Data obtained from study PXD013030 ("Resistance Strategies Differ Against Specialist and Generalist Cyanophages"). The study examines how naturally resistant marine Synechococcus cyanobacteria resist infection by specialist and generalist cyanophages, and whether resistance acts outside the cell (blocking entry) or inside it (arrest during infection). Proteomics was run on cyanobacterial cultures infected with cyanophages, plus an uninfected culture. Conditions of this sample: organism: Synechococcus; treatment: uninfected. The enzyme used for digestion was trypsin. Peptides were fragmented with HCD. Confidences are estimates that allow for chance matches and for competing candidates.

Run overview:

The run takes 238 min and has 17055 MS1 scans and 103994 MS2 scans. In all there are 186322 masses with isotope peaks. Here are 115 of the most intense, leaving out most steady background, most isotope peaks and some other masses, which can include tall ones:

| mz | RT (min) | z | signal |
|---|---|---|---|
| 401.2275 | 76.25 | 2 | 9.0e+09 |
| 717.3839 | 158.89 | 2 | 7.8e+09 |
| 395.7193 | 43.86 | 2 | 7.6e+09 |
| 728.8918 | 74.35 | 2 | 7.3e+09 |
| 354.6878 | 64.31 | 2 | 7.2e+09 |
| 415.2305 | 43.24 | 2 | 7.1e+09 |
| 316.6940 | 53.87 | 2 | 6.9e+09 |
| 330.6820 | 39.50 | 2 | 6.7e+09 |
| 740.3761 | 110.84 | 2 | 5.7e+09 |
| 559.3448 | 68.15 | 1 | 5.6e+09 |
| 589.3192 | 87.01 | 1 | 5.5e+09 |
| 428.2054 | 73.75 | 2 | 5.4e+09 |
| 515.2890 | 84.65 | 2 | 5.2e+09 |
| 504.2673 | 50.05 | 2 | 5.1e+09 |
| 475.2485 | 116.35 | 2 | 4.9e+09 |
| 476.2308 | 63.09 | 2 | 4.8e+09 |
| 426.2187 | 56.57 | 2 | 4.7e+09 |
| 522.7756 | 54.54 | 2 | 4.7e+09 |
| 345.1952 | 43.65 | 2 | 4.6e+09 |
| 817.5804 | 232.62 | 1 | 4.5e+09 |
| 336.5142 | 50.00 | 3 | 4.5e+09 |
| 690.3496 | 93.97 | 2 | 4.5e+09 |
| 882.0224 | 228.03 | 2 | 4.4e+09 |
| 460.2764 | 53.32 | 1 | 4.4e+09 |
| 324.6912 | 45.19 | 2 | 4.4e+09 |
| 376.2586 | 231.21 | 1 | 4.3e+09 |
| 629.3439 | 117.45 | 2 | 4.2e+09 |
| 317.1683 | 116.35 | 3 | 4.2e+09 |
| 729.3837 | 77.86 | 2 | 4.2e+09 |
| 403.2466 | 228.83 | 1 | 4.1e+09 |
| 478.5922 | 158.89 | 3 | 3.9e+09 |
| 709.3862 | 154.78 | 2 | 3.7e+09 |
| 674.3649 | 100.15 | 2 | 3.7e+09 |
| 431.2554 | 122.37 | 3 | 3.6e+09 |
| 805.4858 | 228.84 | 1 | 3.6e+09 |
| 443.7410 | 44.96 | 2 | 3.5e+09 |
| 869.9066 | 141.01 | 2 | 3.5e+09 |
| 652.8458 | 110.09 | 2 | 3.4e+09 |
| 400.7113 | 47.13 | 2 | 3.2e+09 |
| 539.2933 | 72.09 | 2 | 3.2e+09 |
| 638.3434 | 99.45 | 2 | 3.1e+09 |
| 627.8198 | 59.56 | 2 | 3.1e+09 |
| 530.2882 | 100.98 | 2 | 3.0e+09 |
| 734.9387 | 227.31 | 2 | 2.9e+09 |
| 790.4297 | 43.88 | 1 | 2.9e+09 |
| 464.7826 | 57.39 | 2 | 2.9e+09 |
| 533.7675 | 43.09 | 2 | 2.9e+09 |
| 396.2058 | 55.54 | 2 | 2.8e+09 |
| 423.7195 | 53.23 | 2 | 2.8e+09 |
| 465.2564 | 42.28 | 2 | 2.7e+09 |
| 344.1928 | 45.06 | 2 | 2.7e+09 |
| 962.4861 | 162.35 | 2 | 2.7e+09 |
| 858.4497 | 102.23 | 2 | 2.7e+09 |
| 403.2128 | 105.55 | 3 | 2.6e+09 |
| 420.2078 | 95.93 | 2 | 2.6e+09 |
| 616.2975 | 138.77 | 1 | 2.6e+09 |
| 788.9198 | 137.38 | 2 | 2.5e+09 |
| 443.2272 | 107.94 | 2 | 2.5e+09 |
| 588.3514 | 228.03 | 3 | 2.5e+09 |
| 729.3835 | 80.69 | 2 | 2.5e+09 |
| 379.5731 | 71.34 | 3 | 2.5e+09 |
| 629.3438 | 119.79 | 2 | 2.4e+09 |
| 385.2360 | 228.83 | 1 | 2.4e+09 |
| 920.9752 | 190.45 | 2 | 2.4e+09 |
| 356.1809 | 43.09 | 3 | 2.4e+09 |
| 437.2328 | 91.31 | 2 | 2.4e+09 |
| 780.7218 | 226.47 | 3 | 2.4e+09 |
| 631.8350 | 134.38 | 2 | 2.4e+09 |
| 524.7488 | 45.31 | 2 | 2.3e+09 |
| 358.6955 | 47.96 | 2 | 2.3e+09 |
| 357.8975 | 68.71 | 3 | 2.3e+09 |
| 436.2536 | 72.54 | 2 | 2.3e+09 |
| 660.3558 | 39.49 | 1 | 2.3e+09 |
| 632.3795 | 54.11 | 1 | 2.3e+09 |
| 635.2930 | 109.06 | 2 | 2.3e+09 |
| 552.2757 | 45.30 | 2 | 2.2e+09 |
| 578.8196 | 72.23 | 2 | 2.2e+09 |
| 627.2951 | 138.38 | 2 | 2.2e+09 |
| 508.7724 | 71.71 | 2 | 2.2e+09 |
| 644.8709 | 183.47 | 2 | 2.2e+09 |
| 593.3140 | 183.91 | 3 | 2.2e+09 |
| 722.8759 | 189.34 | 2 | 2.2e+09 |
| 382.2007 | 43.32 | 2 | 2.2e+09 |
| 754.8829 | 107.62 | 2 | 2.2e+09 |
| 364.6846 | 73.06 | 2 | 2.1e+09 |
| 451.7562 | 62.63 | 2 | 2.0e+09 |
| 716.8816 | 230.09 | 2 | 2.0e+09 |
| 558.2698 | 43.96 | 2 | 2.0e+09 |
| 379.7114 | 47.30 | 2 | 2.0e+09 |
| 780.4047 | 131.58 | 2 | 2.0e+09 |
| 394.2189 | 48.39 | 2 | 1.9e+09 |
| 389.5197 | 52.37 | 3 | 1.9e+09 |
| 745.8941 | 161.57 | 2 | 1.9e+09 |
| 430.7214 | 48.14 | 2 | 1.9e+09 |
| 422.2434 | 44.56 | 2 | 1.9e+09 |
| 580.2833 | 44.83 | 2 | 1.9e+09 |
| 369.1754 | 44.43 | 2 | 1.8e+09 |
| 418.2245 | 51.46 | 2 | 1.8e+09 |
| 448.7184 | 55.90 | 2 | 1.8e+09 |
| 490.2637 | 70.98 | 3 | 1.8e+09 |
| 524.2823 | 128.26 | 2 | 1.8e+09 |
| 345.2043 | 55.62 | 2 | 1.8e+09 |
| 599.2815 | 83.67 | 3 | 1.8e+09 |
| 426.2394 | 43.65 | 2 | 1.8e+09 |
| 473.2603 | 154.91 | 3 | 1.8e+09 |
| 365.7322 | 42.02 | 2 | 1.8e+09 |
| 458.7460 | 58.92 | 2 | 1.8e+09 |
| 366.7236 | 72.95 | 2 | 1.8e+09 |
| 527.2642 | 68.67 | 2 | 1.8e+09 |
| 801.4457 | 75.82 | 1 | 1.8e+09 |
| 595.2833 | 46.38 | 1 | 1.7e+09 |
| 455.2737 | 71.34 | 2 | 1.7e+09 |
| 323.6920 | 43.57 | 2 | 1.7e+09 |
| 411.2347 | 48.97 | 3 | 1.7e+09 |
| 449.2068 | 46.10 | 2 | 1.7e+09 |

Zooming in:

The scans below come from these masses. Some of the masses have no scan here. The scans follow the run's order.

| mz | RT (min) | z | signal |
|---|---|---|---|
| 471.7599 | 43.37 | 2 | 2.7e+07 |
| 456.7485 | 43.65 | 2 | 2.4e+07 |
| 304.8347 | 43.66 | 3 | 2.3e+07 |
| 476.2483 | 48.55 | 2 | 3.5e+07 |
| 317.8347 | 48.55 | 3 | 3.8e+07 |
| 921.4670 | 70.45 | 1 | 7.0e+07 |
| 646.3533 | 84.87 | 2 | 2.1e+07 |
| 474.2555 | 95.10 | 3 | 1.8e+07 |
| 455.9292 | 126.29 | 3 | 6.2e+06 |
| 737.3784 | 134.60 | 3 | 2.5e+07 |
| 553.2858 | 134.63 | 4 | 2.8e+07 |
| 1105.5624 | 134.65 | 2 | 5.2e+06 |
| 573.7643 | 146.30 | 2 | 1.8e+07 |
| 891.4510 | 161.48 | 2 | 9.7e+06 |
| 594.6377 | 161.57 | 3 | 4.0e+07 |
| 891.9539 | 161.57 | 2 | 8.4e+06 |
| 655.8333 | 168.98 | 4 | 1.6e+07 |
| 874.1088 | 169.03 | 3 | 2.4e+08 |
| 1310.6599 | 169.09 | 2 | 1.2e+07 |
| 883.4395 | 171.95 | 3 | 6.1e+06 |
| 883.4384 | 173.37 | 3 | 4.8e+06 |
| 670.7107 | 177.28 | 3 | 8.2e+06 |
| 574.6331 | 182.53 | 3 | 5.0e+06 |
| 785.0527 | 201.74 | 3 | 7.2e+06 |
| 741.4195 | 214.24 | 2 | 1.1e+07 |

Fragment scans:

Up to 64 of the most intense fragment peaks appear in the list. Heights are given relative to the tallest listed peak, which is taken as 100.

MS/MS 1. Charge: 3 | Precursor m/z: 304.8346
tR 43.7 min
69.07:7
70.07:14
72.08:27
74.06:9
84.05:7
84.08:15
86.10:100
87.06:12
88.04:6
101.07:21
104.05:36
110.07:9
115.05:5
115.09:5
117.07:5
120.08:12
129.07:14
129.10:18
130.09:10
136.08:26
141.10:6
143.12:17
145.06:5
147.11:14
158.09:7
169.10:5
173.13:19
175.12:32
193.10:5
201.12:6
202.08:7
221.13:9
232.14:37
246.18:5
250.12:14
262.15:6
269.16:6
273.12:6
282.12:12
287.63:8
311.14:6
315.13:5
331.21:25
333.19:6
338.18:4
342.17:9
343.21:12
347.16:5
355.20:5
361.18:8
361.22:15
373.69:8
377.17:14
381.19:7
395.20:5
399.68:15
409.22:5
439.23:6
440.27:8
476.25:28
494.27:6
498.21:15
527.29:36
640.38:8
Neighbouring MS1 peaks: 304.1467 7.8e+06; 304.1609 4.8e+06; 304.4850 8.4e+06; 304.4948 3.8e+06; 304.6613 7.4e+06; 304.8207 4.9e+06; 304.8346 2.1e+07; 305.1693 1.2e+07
Assigned peaks:
Imm-V	72.08
y1++	74.06
Imm-K-NH3	84.08
Imm-L/I	86.10
a2+	101.07
Imm-H	110.07
b2+	129.07
y1-H2O+	129.10
y1-NH3+	130.09
y1+	147.11
a3+	158.09
int(GGS)	202.08
y2+	246.18
y8+++	262.15
b4+	273.12
int(SGH)	282.12
y7-H2O++	355.20
int(SGHV)	381.19
int(LSGH)	395.20
y4+	440.27
y5+	527.29
y6+	640.38
Possible identities: {"AGGSLSGHVK": "99%"}

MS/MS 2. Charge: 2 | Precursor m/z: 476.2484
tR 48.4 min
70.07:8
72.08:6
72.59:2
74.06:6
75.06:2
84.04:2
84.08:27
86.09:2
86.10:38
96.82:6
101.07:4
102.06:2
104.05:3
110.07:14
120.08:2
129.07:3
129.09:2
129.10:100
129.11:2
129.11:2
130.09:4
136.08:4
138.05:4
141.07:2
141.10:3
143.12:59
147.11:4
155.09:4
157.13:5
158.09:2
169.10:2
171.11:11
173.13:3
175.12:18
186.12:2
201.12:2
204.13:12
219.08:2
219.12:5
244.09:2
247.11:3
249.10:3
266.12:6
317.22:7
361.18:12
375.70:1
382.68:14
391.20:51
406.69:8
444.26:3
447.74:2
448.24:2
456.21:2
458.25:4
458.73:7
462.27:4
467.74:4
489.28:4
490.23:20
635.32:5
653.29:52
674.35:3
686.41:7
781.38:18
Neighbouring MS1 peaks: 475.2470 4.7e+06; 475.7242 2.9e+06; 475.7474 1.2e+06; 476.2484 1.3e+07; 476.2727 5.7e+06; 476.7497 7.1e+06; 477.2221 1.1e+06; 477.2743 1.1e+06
Assigned peaks:
Imm-E-H2O	84.04
Imm-K-NH3	84.08
Imm-L/I	86.10
Imm-E	102.06
Imm-R	129.11
Imm-Y	136.08
a2+	143.12
y1-NH3+	158.09
b2+	171.11
y1+	175.12
y3+	361.18
y6-NH3++	382.68
y6++	391.20
b4-H2O+	444.26
y7++	447.74
y7++ isotope	448.24
b4+	462.27
y4+	490.23
y5+	653.29
y6+	781.38
Possible identities: {"GIKYEGER": "99%"}

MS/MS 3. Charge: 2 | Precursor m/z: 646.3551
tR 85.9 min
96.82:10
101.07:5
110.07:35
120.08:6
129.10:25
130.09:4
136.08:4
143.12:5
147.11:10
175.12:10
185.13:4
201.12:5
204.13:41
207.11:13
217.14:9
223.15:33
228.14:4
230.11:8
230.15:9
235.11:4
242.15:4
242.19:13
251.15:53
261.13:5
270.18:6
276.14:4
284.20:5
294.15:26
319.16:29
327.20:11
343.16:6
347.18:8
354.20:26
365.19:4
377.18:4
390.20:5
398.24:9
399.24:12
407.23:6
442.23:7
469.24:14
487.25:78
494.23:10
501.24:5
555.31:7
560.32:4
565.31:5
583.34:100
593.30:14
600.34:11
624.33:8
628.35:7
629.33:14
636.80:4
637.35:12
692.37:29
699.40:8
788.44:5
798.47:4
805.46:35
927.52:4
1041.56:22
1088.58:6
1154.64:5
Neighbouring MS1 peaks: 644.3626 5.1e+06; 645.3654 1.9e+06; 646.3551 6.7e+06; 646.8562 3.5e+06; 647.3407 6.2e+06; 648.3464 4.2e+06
Assigned peaks:
Imm-H	110.07
y1-H2O+	129.10
y1-NH3+	130.09
y1+	147.11
y2+	204.13
a2+	223.15
int(LN)	228.14
b2+	251.15
y3+	319.16
int(NEV)	343.16
b3-H2O+	347.18
b3+	365.19
y4+	390.20
int(NEVV)	442.23
y5+	487.25
b4+	494.23
b5+	593.30
y6+	600.34
prec-H2O++	637.35
b6+	692.37
y7+	699.40
y8+	798.47
b7+	805.46
y9+	927.52
y10+	1041.56
b10+	1088.58
y11+	1154.64
Possible identities: {"HLNEVVIPAN(deam)GK": "99%"}

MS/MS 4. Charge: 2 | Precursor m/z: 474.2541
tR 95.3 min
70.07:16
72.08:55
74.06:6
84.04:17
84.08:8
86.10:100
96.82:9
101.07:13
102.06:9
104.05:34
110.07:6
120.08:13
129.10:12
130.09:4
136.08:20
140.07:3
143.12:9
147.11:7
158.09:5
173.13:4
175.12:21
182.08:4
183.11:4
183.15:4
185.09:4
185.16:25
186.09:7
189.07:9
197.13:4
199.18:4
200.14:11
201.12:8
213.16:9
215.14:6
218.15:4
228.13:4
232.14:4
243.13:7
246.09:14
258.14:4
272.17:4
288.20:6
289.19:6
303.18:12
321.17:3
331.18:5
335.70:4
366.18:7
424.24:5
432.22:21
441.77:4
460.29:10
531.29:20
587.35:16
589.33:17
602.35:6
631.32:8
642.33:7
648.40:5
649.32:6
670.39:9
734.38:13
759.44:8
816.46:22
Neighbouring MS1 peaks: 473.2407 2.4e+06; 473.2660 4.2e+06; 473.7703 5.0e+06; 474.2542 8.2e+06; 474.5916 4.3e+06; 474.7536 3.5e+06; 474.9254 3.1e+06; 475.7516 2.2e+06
Assigned peaks:
Imm-T	74.06
Imm-E-H2O	84.04
Imm-L/I	86.10
Imm-E	102.06
Imm-M	104.05
y1-NH3+	158.09
y1+	175.12
b2+	189.07
int(GGL)	228.13
b3+	246.09
y2+	288.20
y4+	460.29
y5+	589.33
y7+	759.44
y8+	816.46
Possible identities: {"MGGLETAIR": "99%"}
Likely co-fragmented peptide: LDHPVSLQVEAGR/3 at m/z 474.26, with y2+ 232.14, y3+ 303.18, b3+ 366.18, y4+ 432.22, y5+ 531.29

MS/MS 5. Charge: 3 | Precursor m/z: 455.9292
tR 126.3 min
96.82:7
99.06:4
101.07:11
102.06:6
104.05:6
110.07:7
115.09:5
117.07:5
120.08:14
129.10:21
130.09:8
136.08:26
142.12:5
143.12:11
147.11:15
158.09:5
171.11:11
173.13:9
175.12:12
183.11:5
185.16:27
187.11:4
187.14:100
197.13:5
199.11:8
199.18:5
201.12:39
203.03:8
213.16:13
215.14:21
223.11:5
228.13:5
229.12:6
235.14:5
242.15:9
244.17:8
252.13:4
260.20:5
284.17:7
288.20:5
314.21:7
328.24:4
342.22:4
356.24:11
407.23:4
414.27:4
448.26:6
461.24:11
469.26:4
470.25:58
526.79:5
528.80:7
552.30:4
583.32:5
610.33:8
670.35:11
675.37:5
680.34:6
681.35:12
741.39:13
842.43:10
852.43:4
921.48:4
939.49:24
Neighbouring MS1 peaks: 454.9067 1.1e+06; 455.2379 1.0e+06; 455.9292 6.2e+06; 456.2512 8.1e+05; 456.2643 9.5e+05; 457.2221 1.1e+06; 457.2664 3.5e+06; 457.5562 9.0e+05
Assigned peaks:
Imm-E	102.06
Imm-H	110.07
y1-H2O+	129.10
y1-NH3+	130.09
int(GL-CO)	143.12
y1+	147.11
int(GL)	171.11
int(IV-CO)	185.16
a2+	187.14
b2-H2O+	197.13
int(PT)	199.11
int(IV)	213.16
b2+	215.14
y2+	284.17
b3+	314.21
y9-H2O++	461.24
y9++	470.25
y10++	526.79
y5+	583.32
b12++	610.33
y6+	670.35
y7+	741.39
y8+	842.43
y9-H2O+	921.48
y9+	939.49
Possible identities: {"TIVLPTASGLEHK": "99%"}

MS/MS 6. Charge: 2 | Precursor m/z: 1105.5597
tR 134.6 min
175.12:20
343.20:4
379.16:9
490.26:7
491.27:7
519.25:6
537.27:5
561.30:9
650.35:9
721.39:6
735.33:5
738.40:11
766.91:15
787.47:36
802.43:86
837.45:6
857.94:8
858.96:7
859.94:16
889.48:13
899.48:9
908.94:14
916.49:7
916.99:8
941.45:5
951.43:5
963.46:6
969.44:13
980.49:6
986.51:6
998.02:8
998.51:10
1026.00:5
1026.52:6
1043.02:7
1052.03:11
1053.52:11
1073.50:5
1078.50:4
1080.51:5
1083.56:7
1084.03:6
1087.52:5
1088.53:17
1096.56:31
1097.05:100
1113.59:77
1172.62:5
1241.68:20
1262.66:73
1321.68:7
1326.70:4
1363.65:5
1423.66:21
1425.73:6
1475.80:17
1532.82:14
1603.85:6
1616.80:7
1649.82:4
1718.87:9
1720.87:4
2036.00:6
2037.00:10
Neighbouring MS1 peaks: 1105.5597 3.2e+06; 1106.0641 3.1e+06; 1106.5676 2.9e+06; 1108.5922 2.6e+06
Assigned peaks:
y1+	175.12
b3+	379.16
y4+	490.26
y5+	561.30
b7+	735.33
y13++	738.40
y14++	766.91
y7+	787.47
y15++	802.43
y16++	859.94
y17++	916.49
y17++ isotope	916.99
a9+	941.45
b9-H2O+	951.43
b9+	969.44
y18++	998.02
y9-H2O+	998.51
b10-NH3+	1080.51
prec-H2O++	1096.56
prec-NH3++	1097.05
y10+	1113.59
y11+	1241.68
b13+	1423.66
y13+	1475.80
y14+	1532.82
y15+	1603.85
b15+	1649.82
y16+	1718.87
b16+	1720.87
b19+	2036.00
b19+ isotope	2037.00
Possible identities: {"NTYIDAGPHKPNDLIASVER": "99%"}

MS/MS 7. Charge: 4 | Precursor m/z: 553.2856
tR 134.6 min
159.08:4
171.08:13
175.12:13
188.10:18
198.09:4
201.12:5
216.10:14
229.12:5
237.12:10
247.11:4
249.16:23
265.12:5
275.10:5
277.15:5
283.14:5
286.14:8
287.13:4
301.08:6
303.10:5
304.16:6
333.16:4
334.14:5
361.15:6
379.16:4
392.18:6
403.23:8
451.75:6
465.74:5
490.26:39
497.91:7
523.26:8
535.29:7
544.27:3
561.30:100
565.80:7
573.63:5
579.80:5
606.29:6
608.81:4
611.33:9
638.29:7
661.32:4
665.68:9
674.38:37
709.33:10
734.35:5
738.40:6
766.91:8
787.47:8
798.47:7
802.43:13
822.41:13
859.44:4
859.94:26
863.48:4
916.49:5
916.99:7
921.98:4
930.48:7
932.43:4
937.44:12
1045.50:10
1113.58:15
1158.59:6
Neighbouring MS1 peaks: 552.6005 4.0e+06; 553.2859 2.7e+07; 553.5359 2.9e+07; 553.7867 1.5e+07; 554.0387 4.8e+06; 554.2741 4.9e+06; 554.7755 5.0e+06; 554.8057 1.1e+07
The same neutral mass as scan 6, in a different charge state and at about the same time. Recurring here: that scan's y5+, y7+, y10+, y13++, y14++, y15++, y16++ and y17++.
Assigned peaks:
int(AS)	159.08
y1+	175.12
a2+	188.10
b2-H2O+	198.09
int(ID-CO)	201.12
b2+	216.10
int(ID)	229.12
y4-NH3++	237.12
int(TY-H2O)	247.11
int(YI-CO)	249.16
int(TY)	265.12
int(YI)	277.15
y2-NH3+	287.13
y2+	304.16
b3-H2O+	361.15
b3+	379.16
int(YID)	392.18
y3+	403.23
y8++	451.75
y4+	490.26
y15+++	535.29
y5-NH3+	544.27
y5+	561.30
y16+++	573.63
y17+++	611.33
y18+++	665.68
y6+	674.38
y13++	738.40
y14++	766.91
y7+	787.47
y15++	802.43
y16++	859.94
y17++	916.49
y17++ isotope	916.99
y10+	1113.58
Possible identities: {"NTYIDAGPHKPNDLIASVER": "99%"}

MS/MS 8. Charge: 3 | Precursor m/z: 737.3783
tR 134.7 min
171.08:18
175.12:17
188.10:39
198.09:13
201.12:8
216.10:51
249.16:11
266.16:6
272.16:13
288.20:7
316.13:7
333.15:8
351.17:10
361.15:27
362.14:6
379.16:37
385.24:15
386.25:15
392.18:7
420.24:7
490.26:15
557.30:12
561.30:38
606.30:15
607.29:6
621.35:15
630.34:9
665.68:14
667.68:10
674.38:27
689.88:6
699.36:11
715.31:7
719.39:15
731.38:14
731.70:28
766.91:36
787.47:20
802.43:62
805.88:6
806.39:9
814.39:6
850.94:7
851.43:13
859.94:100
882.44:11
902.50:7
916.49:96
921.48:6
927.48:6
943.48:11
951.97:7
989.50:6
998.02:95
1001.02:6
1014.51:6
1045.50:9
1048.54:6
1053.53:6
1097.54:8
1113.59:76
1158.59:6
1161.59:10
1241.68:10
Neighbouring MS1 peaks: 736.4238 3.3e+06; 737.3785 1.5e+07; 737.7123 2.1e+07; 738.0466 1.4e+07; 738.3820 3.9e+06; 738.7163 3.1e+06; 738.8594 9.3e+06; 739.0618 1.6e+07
Same neutral mass as scan 7, at another charge and at about the same time. Shared peaks include that scan's y6+, y7+, y10+, y14++, y15++, y16++, y17++ and y18+++.
Assigned peaks:
y1+	175.12
a2+	188.10
b2-H2O+	198.09
b2+	216.10
int(HK)	266.16
int(IAS)	272.16
a3+	351.17
b3-H2O+	361.15
b3+	379.16
int(LIAS)	385.24
int(YID)	392.18
int(GPHK)	420.24
y4+	490.26
y10++	557.30
y5+	561.30
y11++	621.35
y18+++	665.68
y6+	674.38
y12++	689.88
y19+++	699.36
prec-H2O+++	731.38
prec-NH3+++	731.70
y14++	766.91
y7+	787.47
y15++	802.43
y16-H2O++	850.94
y16-NH3++	851.43
y16++	859.94
y8+	902.50
y17++	916.49
y18-NH3++	989.50
y18++	998.02
y19++	1048.54
b10+	1097.54
y10+	1113.59
y11+	1241.68
Possible identities: {"NTYIDAGPHKPNDLIASVER": "99%"}

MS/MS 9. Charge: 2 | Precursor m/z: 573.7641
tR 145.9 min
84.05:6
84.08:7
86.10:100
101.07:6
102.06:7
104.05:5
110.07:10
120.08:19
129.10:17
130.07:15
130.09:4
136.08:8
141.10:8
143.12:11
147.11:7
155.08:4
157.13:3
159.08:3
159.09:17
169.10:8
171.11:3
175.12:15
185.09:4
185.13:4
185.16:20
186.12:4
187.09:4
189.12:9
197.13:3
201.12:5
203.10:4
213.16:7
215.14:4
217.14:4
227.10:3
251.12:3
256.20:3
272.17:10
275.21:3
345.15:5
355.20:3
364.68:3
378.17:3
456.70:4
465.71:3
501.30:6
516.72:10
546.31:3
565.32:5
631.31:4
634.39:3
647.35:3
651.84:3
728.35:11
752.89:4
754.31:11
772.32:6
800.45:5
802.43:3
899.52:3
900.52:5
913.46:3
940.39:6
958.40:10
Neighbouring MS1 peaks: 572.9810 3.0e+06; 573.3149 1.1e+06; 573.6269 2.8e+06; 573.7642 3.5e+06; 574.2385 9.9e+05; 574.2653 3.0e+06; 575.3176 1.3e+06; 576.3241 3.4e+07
Assigned peaks:
Imm-E-H2O	84.05
Imm-L/I	86.10
a1+	102.06
Imm-H	110.07
Imm-F	120.08
a2+	159.08
Imm-W	159.09
y2-H2O+	171.11
y2+	189.12
b7-H2O+	754.31
b7+	772.32
b8-H2O+	940.39
b8+	958.40
Possible identities: {"EGAFHTEWLG": "60%"}

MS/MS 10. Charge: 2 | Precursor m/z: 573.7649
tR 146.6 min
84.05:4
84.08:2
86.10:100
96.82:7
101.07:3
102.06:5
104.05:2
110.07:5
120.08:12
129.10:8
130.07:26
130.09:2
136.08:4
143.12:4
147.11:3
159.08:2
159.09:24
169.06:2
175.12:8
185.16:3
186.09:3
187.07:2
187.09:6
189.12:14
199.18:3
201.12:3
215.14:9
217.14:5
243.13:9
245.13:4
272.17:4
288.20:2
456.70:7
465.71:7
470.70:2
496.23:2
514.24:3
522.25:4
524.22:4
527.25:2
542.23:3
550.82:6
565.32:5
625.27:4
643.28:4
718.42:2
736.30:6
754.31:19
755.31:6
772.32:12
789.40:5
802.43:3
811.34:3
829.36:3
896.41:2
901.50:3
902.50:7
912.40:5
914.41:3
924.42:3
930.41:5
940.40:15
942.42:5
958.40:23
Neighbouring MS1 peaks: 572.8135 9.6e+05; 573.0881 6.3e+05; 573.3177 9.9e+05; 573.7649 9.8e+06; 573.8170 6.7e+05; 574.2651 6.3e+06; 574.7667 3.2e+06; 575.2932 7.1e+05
Assigned peaks:
Imm-E-H2O	84.05
Imm-L/I	86.10
a1+	102.06
Imm-H	110.07
Imm-F	120.08
a2+	159.08
Imm-W	159.09
b2-H2O+	169.06
b2+	187.07
y2+	189.12
b8-H2O++	470.70
a5+	514.24
b5-H2O+	524.22
b9-H2O++	527.25
b5+	542.23
b6-H2O+	625.27
b6+	643.28
b7-H2O+	754.31
b7+	772.32
a8+	930.41
b8-H2O+	940.40
b8+	958.40
Possible identities: {"EGAFHTEWLG": "99%"}

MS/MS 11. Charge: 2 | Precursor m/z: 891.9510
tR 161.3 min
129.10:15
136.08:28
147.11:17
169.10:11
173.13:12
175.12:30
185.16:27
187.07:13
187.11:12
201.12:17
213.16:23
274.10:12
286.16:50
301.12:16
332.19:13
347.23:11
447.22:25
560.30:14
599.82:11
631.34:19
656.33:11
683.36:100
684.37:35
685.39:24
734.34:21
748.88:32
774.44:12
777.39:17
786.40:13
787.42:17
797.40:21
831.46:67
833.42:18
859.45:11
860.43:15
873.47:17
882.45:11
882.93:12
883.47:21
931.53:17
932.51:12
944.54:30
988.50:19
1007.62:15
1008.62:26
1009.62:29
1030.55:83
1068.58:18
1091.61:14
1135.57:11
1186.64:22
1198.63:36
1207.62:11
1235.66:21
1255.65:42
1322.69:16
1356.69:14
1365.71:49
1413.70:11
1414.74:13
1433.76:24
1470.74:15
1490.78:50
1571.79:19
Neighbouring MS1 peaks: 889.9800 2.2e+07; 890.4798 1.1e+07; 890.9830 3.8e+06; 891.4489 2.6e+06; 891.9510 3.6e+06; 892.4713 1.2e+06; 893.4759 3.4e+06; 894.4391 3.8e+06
Assigned peaks:
y1+	175.12
b2+	286.16
y13++	683.36
y14++	748.88
y15-NH3++	833.42
prec-H2O++	882.45
prec-NH3++	882.93
y9+	931.53
y10+	1068.58
y13+	1365.71
Possible identities: {"VWMPEAHSVTLLEGGR as its M+1 isotope": "60%"}

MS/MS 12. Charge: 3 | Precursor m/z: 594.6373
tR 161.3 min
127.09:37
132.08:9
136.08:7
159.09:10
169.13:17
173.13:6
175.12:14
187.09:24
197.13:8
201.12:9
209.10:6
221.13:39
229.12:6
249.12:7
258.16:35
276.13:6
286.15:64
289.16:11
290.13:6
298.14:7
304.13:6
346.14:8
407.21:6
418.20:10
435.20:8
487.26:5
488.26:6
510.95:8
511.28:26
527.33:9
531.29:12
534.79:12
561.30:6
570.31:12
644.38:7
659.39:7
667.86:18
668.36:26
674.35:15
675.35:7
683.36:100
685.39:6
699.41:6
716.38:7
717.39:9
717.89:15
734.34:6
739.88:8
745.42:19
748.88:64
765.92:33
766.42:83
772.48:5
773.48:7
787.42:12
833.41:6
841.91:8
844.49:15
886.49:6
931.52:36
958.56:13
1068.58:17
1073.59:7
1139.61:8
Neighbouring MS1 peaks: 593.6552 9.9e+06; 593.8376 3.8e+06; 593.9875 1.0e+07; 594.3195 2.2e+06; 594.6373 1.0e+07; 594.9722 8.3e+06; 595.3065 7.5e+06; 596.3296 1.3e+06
Assigned peaks:
Imm-W	159.09
int(VT-CO)	173.13
y1+	175.12
int(VT)	201.12
int(AH)	209.10
a2+	258.16
b2+	286.15
y3+	289.16
int(PEA)	298.14
y4+	418.20
int(PEAH)	435.20
y5+	531.29
y10++	534.79
y11-H2O++	561.30
y11++	570.31
y6+	644.38
y13-H2O++	674.35
y13++	683.36
y14-H2O++	739.88
y7+	745.42
y14++	748.88
y15-NH3++	833.41
y15++	841.91
y8+	844.49
y9+	931.52
y10+	1068.58
y11+	1139.61
Possible identities: {"VWMPEAHSVTLLEGGR": "99%"}

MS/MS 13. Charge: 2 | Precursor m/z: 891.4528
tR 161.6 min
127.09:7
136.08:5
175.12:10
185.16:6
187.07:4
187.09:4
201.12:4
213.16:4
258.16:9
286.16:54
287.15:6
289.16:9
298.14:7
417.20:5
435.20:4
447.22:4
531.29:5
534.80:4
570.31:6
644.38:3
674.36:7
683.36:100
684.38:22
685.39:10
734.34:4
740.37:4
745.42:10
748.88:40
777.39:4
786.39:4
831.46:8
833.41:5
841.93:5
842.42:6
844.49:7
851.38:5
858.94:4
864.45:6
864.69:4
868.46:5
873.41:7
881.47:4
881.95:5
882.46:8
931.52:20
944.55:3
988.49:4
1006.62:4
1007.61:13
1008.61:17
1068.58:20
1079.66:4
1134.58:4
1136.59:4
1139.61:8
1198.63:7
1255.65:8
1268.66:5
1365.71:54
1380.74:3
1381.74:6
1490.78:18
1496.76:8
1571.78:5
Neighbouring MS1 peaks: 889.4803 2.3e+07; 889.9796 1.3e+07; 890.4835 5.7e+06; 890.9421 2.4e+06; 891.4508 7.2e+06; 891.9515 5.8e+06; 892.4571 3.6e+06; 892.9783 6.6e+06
The same neutral mass as scan 12, at another charge and at about the same time. Recurring here: that scan's y9+, y10+, y10++, y11+, y11++, y13++, y14++ and y15++.
Assigned peaks:
y1+	175.12
int(EG)	187.07
int(VT)	201.12
a2+	258.16
b2+	286.16
y3+	289.16
int(PEA)	298.14
b3+	417.20
int(PEAH)	435.20
y5+	531.29
y10++	534.80
y11++	570.31
y6+	644.38
y13-H2O++	674.36
y13++	683.36
y14-NH3++	740.37
y7+	745.42
y14++	748.88
y15-NH3++	833.41
y15++	841.93
y15++ isotope	842.42
y8+	844.49
b7+	851.38
prec-H2O++	882.46
y9+	931.52
y10+	1068.58
y11+	1139.61
y12+	1268.66
y13+	1365.71
y14+	1496.76
Possible identities: {"VWMPEAHSVTLLEGGR": "99%"}

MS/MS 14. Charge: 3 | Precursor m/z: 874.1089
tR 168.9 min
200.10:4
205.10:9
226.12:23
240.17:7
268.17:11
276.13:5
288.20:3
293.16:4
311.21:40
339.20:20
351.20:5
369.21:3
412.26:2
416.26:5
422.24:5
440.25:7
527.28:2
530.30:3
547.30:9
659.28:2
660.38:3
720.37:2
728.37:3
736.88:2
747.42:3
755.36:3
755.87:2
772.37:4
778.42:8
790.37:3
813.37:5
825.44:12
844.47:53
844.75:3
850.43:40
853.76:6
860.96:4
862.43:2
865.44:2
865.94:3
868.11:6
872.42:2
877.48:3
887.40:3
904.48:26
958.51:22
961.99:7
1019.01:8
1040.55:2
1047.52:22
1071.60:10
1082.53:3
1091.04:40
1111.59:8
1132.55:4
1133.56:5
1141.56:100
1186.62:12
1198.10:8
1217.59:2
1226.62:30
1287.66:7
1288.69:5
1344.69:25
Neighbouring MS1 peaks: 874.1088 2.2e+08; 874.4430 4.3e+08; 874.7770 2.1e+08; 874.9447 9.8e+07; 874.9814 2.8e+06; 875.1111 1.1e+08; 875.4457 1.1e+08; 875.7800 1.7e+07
Assigned peaks:
int(FG)	205.10
b3+	226.12
int(PGI)	268.17
a4+	311.21
b4+	339.20
int(PGIT)	369.21
a5+	412.26
b5-H2O+	422.24
b5+	440.25
b6+	527.28
y5+	530.30
y13++	720.37
y7+	778.42
b9+	813.37
y15++	825.44
y25+++	850.43
y16++	860.96
prec-H2O+++	868.11
b18++	872.42
y17++	904.48
y18++	961.99
y19++	1019.01
y9+	1040.55
y20++	1047.52
y21-NH3++	1082.53
y21++	1091.04
y10+	1111.59
y22-H2O++	1132.55
y22++	1141.56
y23++	1198.10
y11+	1226.62
Possible identities: {"APGITSGNDSAPLRGDAYVTFGLGQR": "99%"}

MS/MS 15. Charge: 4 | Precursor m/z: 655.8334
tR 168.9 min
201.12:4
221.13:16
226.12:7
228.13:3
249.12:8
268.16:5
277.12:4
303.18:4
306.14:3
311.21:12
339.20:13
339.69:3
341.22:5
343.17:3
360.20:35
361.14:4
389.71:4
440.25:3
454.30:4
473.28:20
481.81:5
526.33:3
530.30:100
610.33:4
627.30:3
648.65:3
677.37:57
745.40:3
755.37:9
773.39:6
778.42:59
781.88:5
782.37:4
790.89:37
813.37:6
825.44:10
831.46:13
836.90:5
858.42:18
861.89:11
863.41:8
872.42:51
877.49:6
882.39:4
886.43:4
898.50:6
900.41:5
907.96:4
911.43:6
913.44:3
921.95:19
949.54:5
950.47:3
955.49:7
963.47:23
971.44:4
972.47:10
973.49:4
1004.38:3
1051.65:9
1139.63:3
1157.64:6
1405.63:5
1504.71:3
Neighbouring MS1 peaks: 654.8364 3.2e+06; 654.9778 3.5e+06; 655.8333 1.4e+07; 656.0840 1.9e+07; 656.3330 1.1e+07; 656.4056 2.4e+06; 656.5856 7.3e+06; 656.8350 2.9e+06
Same neutral mass as scan 14, at another charge and at about the same time. The peaks in common include that scan's b3+, b5+, b9+, b18++, y5+, y7+ and y15++.
Assigned peaks:
int(VT)	201.12
int(TF-CO)	221.13
b3+	226.12
int(GLG)	228.13
int(TF)	249.12
int(PGI)	268.16
y2+	303.18
int(TFG)	306.14
y3-NH3+	343.17
y3+	360.20
y7++	389.71
b5+	440.25
y4+	473.28
y5+	530.30
int(PLRGDA)	610.33
y6+	677.37
b16++	755.37
y7+	778.42
b17-H2O++	781.88
b17-NH3++	782.37
b17++	790.89
b9+	813.37
y15++	825.44
b18-H2O++	863.41
b18++	872.42
y8+	877.49
b10-H2O+	882.39
b10+	900.41
b19-NH3++	913.44
b19++	921.95
b20-H2O++	963.47
b11+	971.44
b20++	972.47
Possible identities: {"APGITSGNDSAPLRGDAYVTFGLGQR": "99%"}

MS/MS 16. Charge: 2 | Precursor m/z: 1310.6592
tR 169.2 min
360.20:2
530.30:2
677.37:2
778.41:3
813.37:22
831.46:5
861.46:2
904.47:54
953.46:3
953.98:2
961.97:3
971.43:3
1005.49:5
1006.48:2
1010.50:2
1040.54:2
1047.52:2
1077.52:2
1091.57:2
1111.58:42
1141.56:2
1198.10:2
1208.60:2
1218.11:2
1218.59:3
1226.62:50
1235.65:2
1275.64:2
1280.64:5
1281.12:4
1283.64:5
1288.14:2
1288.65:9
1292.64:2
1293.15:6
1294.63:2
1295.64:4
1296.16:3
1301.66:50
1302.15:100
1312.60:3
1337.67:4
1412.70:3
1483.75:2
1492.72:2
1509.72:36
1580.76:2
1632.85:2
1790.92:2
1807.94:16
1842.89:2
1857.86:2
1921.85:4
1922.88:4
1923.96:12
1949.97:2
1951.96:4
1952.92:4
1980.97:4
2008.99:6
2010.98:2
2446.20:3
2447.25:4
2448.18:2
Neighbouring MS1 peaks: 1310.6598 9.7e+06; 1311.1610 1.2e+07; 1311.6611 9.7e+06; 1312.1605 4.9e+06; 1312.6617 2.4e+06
Same neutral mass as scan 15, in a different charge state and at about the same time. The peaks in common include that scan's b9+, b11+, y3+, y5+, y6+ and y7+.
Assigned peaks:
y3+	360.20
y5+	530.30
y6+	677.37
y7+	778.41
b9+	813.37
y17++	904.47
b11+	971.43
y19-NH3++	1010.50
y9+	1040.54
y20++	1047.52
y10+	1111.58
y22++	1141.56
y23++	1198.10
y11-H2O+	1208.60
y11+	1226.62
y12+	1283.64
prec-H2O++	1301.66
prec-NH3++	1302.15
b14+	1337.67
b16+	1509.72
b17+	1580.76
y15-NH3+	1632.85
y17-NH3+	1790.92
y17+	1807.94
b19+	1842.89
b25+	2446.20
Possible identities: {"APGITSGNDSAPLRGDAYVTFGLGQR": "99%"}

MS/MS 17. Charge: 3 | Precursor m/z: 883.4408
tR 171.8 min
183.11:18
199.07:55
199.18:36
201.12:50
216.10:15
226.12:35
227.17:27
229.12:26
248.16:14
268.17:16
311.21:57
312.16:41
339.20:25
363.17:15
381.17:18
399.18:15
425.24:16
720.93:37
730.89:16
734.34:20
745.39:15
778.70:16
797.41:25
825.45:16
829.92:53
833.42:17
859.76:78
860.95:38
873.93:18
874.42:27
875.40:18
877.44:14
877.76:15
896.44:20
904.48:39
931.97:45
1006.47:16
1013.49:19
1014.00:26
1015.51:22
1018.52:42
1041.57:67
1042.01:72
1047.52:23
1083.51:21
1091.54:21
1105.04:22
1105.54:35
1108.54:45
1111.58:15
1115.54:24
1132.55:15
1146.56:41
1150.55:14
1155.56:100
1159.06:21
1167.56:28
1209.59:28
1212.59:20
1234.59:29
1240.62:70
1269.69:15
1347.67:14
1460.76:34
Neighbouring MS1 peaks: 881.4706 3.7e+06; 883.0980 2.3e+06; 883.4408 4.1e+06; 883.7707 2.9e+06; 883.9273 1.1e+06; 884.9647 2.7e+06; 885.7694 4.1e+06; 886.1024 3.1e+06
Assigned peaks:
b3+	226.12
int(PGI)	268.17
a4+	311.21
b4+	339.20
y15++	825.45
y25+++	859.76
y16++	860.95
prec-H2O+++	877.44
prec-NH3+++	877.76
y17++	904.48
y20++	1047.52
y21++	1105.04
y21++ isotope	1105.54
y10+	1111.58
y22-H2O++	1146.56
y22++	1155.56
b13+	1209.59
y24++	1240.62
b14-H2O+	1347.67
Possible identities: {"APGITS(fo)GNDSAPLRGDAYVTFGLGQR": "40%"}

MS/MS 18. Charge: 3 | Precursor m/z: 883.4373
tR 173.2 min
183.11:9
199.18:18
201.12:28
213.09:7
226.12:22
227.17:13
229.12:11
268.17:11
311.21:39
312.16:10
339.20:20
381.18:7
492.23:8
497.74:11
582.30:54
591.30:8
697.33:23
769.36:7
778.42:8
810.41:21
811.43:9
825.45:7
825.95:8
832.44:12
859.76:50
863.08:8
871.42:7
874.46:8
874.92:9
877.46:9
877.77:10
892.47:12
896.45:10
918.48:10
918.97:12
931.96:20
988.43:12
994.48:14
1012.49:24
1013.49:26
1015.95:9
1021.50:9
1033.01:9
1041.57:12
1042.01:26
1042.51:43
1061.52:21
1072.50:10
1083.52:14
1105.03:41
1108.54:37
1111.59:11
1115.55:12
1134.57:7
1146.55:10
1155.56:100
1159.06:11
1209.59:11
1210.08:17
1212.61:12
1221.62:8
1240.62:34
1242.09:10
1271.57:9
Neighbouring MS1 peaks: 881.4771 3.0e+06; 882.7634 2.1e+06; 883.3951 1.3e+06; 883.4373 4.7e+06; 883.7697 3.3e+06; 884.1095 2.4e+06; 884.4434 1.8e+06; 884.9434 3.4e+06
Assigned peaks:
b3+	226.12
int(PGI)	268.17
a4+	311.21
b4+	339.20
b16++	769.36
y7+	778.42
y15++	825.45
y15++ isotope	825.95
y25+++	859.76
prec-NH3+++	877.77
y17++	918.48
y19++	1033.01
y20++	1061.52
y21++	1105.03
y10+	1111.59
y22-H2O++	1146.55
y22++	1155.56
y24++	1240.62
Possible identities: {"APGITSGNDS(fo)APLRGDAYVTFGLGQR": "40%"}

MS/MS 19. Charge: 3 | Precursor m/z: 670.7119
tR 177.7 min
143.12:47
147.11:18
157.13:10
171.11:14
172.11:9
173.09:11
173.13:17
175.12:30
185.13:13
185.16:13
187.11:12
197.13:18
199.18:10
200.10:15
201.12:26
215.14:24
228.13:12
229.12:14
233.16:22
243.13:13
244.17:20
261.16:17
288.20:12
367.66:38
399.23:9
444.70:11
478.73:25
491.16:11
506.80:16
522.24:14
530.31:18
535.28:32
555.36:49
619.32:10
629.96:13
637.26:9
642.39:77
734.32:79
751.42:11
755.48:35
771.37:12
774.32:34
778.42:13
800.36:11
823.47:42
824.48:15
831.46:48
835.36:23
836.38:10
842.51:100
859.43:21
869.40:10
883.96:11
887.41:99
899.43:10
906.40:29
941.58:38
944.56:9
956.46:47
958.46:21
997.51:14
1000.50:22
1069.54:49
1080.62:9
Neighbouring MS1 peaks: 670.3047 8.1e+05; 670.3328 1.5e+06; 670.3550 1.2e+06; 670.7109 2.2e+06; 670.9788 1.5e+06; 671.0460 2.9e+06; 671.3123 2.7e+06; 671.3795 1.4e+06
Assigned peaks:
y1+	175.12
a2+	215.14
b2+	243.13
y2+	288.20
b3+	399.23
b9++	478.73
b10++	535.28
y5+	555.36
b12-H2O++	619.32
y6+	642.39
y7+	755.48
y8+	842.51
b8+	899.43
y9+	941.58
b9+	956.46
b10+	1069.54
Possible identities: {"ELRPGSC(cam)VGLVSISPGILR": "99%"}

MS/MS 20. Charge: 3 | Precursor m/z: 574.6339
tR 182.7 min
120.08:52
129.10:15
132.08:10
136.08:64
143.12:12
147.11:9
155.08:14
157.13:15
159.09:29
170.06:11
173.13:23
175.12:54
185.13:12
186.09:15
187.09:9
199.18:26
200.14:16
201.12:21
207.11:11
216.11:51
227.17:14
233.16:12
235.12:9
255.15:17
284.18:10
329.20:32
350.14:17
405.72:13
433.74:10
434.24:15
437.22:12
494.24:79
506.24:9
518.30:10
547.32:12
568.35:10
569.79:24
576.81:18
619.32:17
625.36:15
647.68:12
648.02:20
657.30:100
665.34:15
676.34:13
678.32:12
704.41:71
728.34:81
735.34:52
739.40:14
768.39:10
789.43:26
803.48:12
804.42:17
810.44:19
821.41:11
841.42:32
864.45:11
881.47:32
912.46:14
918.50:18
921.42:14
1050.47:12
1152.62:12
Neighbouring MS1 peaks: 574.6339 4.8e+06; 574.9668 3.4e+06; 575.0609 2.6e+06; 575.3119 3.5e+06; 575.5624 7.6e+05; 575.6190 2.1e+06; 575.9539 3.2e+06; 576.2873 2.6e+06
Assigned peaks:
Imm-F	120.08
Imm-Y	136.08
int(AL-CO)	157.13
y1+	175.12
int(AL)	185.13
a2+	199.18
b2+	227.17
y3+	437.22
y4+	494.24
y5+	657.30
y6+	728.34
b7+	739.40
b8+	810.44
y7+	841.42
b9-NH3+	864.45
b9+	881.47
y8+	912.46
Possible identities: {"ILNEPTAAALAYGFDR": "99%"}

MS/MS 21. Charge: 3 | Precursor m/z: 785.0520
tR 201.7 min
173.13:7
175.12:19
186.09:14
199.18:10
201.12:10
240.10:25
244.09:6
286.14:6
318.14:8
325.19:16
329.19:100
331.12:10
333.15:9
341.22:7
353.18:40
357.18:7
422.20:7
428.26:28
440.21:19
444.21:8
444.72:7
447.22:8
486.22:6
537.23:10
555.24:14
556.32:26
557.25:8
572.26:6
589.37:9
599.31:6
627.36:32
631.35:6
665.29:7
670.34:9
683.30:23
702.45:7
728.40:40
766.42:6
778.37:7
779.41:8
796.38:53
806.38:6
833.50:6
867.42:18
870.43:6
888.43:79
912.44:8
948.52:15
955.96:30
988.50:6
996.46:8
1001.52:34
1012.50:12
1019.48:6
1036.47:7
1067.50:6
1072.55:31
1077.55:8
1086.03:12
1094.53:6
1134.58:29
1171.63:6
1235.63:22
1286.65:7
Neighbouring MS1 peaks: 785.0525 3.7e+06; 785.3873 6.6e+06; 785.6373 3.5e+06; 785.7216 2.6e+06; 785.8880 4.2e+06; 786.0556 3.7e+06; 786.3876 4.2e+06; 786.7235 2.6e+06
Assigned peaks:
int(LS-CO)	173.13
y1+	175.12
int(LS)	201.12
b2+	240.10
int(DQ)	244.09
int(ADV)	286.14
a3+	325.19
y3+	329.19
int(SDQ)	331.12
b3+	353.18
int(DQL)	357.18
b4-H2O+	422.20
y4+	428.26
b4+	440.21
int(QLSD)	444.21
y8++	444.72
b5-H2O+	537.23
b5+	555.24
y5+	556.32
y6+	627.36
b6-H2O+	665.29
y13-H2O++	670.34
b6+	683.30
y7+	728.40
b7-H2O+	778.37
b7+	796.38
b8+	867.42
y8-H2O+	870.43
y8+	888.43
b9+	996.46
y9+	1001.52
b10+	1067.50
y10+	1072.55
y11+	1171.63
y12+	1286.65
Possible identities: {"(pyro)-QQLSDQLAEADVAIC(cam)TAQVPGR": "99%"}

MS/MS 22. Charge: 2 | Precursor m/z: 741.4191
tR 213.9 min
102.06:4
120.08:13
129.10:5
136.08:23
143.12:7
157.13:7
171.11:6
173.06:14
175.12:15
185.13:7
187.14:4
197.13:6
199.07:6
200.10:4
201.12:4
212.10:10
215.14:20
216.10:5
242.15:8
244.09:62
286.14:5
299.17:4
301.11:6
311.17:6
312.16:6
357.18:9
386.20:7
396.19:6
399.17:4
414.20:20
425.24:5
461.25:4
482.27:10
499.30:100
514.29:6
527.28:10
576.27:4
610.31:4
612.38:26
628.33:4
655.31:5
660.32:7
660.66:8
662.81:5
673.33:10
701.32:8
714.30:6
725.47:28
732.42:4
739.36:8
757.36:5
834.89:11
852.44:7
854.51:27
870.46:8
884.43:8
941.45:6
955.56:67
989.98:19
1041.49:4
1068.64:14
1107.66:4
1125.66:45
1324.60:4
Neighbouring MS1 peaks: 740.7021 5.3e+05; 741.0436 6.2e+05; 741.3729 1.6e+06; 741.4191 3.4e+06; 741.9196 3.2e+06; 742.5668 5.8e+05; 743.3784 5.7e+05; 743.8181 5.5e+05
Assigned peaks:
Imm-E	102.06
int(LG-CO)	143.12
int(AL-CO)	157.13
int(LG)	171.11
b2+	173.06
y1+	175.12
int(AL)	185.13
int(LT-CO)	187.14
int(LT-H2O)	197.13
int(PGG)	212.10
int(LT)	215.14
a3+	216.10
int(GAL)	242.15
b3+	244.09
int(GALG)	299.17
b4+	357.18
a5+	386.20
b5-H2O+	396.19
b5+	414.20
y5+	499.30
b6+	527.28
b7-H2O+	610.31
y6+	612.38
b7+	628.33
y7+	725.47
b8-H2O+	739.36
b9-H2O+	852.44
y8+	854.51
b9+	870.46
y9+	955.56
y10+	1068.64
y11+	1125.66
Possible identities: {"DGALGLTELIPGGLR": "99%"}

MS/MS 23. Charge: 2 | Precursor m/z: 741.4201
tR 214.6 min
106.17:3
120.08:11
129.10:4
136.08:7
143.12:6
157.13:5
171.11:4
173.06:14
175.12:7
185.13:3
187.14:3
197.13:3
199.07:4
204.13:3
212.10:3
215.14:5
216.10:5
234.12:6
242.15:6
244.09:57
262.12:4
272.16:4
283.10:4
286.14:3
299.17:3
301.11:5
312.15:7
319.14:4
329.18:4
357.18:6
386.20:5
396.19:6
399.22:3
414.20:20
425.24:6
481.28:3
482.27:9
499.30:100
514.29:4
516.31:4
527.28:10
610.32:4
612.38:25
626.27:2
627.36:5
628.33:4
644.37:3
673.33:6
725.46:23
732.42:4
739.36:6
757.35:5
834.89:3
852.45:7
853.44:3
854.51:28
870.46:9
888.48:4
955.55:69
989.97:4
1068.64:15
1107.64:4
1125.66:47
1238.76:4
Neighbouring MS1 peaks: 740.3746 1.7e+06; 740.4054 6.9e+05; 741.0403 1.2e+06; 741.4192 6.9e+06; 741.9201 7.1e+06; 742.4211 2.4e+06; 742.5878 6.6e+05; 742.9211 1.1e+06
The same precursor as scan 22. The peaks in common include scan 22's y1+, y5+, y6+, y7+, y8+, y9+, y10+ and y11+.
Assigned peaks:
int(LG-CO)	143.12
int(AL-CO)	157.13
int(LG)	171.11
b2+	173.06
y1+	175.12
int(AL)	185.13
int(LT-CO)	187.14
int(LT-H2O)	197.13
int(PGG)	212.10
int(LT)	215.14
a3+	216.10
int(GAL)	242.15
b3+	244.09
int(GLT)	272.16
int(GALG)	299.17
a4+	329.18
b4+	357.18
a5+	386.20
b5-H2O+	396.19
b5+	414.20
y5-NH3+	482.27
y5+	499.30
b6+	527.28
b7-H2O+	610.32
y6+	612.38
b7+	628.33
y7+	725.46
prec-H2O++	732.42
b8-H2O+	739.36
b9-H2O+	852.45
y8+	854.51
b9+	870.46
y9+	955.55
y10+	1068.64
y11-H2O+	1107.64
y11+	1125.66
Possible identities: {"DGALGLTELIPGGLR": "99%"}

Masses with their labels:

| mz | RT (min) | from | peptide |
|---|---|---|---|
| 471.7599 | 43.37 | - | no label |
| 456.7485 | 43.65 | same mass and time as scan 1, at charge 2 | AGGSLSGHVK |
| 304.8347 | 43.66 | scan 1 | AGGSLSGHVK |
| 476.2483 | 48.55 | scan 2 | GIKYEGER |
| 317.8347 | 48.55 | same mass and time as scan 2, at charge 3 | GIKYEGER |
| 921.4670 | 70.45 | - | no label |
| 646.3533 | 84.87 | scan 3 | HLNEVVIPAN(deam)GK |
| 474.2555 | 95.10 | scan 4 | MGGLETAIR |
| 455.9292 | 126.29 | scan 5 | TIVLPTASGLEHK |
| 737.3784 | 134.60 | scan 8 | NTYIDAGPHKPNDLIASVER |
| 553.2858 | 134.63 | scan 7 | NTYIDAGPHKPNDLIASVER |
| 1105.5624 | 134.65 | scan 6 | NTYIDAGPHKPNDLIASVER |
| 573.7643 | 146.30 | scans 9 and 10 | EGAFHTEWLG |
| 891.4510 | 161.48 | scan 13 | VWMPEAHSVTLLEGGR |
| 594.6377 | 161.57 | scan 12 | VWMPEAHSVTLLEGGR |
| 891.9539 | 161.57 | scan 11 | VWMPEAHSVTLLEGGR as its M+1 isotope (uncertain) |
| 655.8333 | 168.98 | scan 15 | APGITSGNDSAPLRGDAYVTFGLGQR |
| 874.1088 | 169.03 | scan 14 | APGITSGNDSAPLRGDAYVTFGLGQR |
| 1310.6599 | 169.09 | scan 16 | APGITSGNDSAPLRGDAYVTFGLGQR |
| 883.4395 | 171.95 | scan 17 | APGITS(fo)GNDSAPLRGDAYVTFGLGQR (only a guess) |
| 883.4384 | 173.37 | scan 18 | APGITSGNDS(fo)APLRGDAYVTFGLGQR (only a guess) |
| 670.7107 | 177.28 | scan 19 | ELRPGSC(cam)VGLVSISPGILR |
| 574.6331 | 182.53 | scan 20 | ILNEPTAAALAYGFDR |
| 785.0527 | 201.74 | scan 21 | (pyro)-QQLSDQLAEADVAIC(cam)TAQVPGR |
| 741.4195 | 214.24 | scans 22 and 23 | DGALGLTELIPGGLR |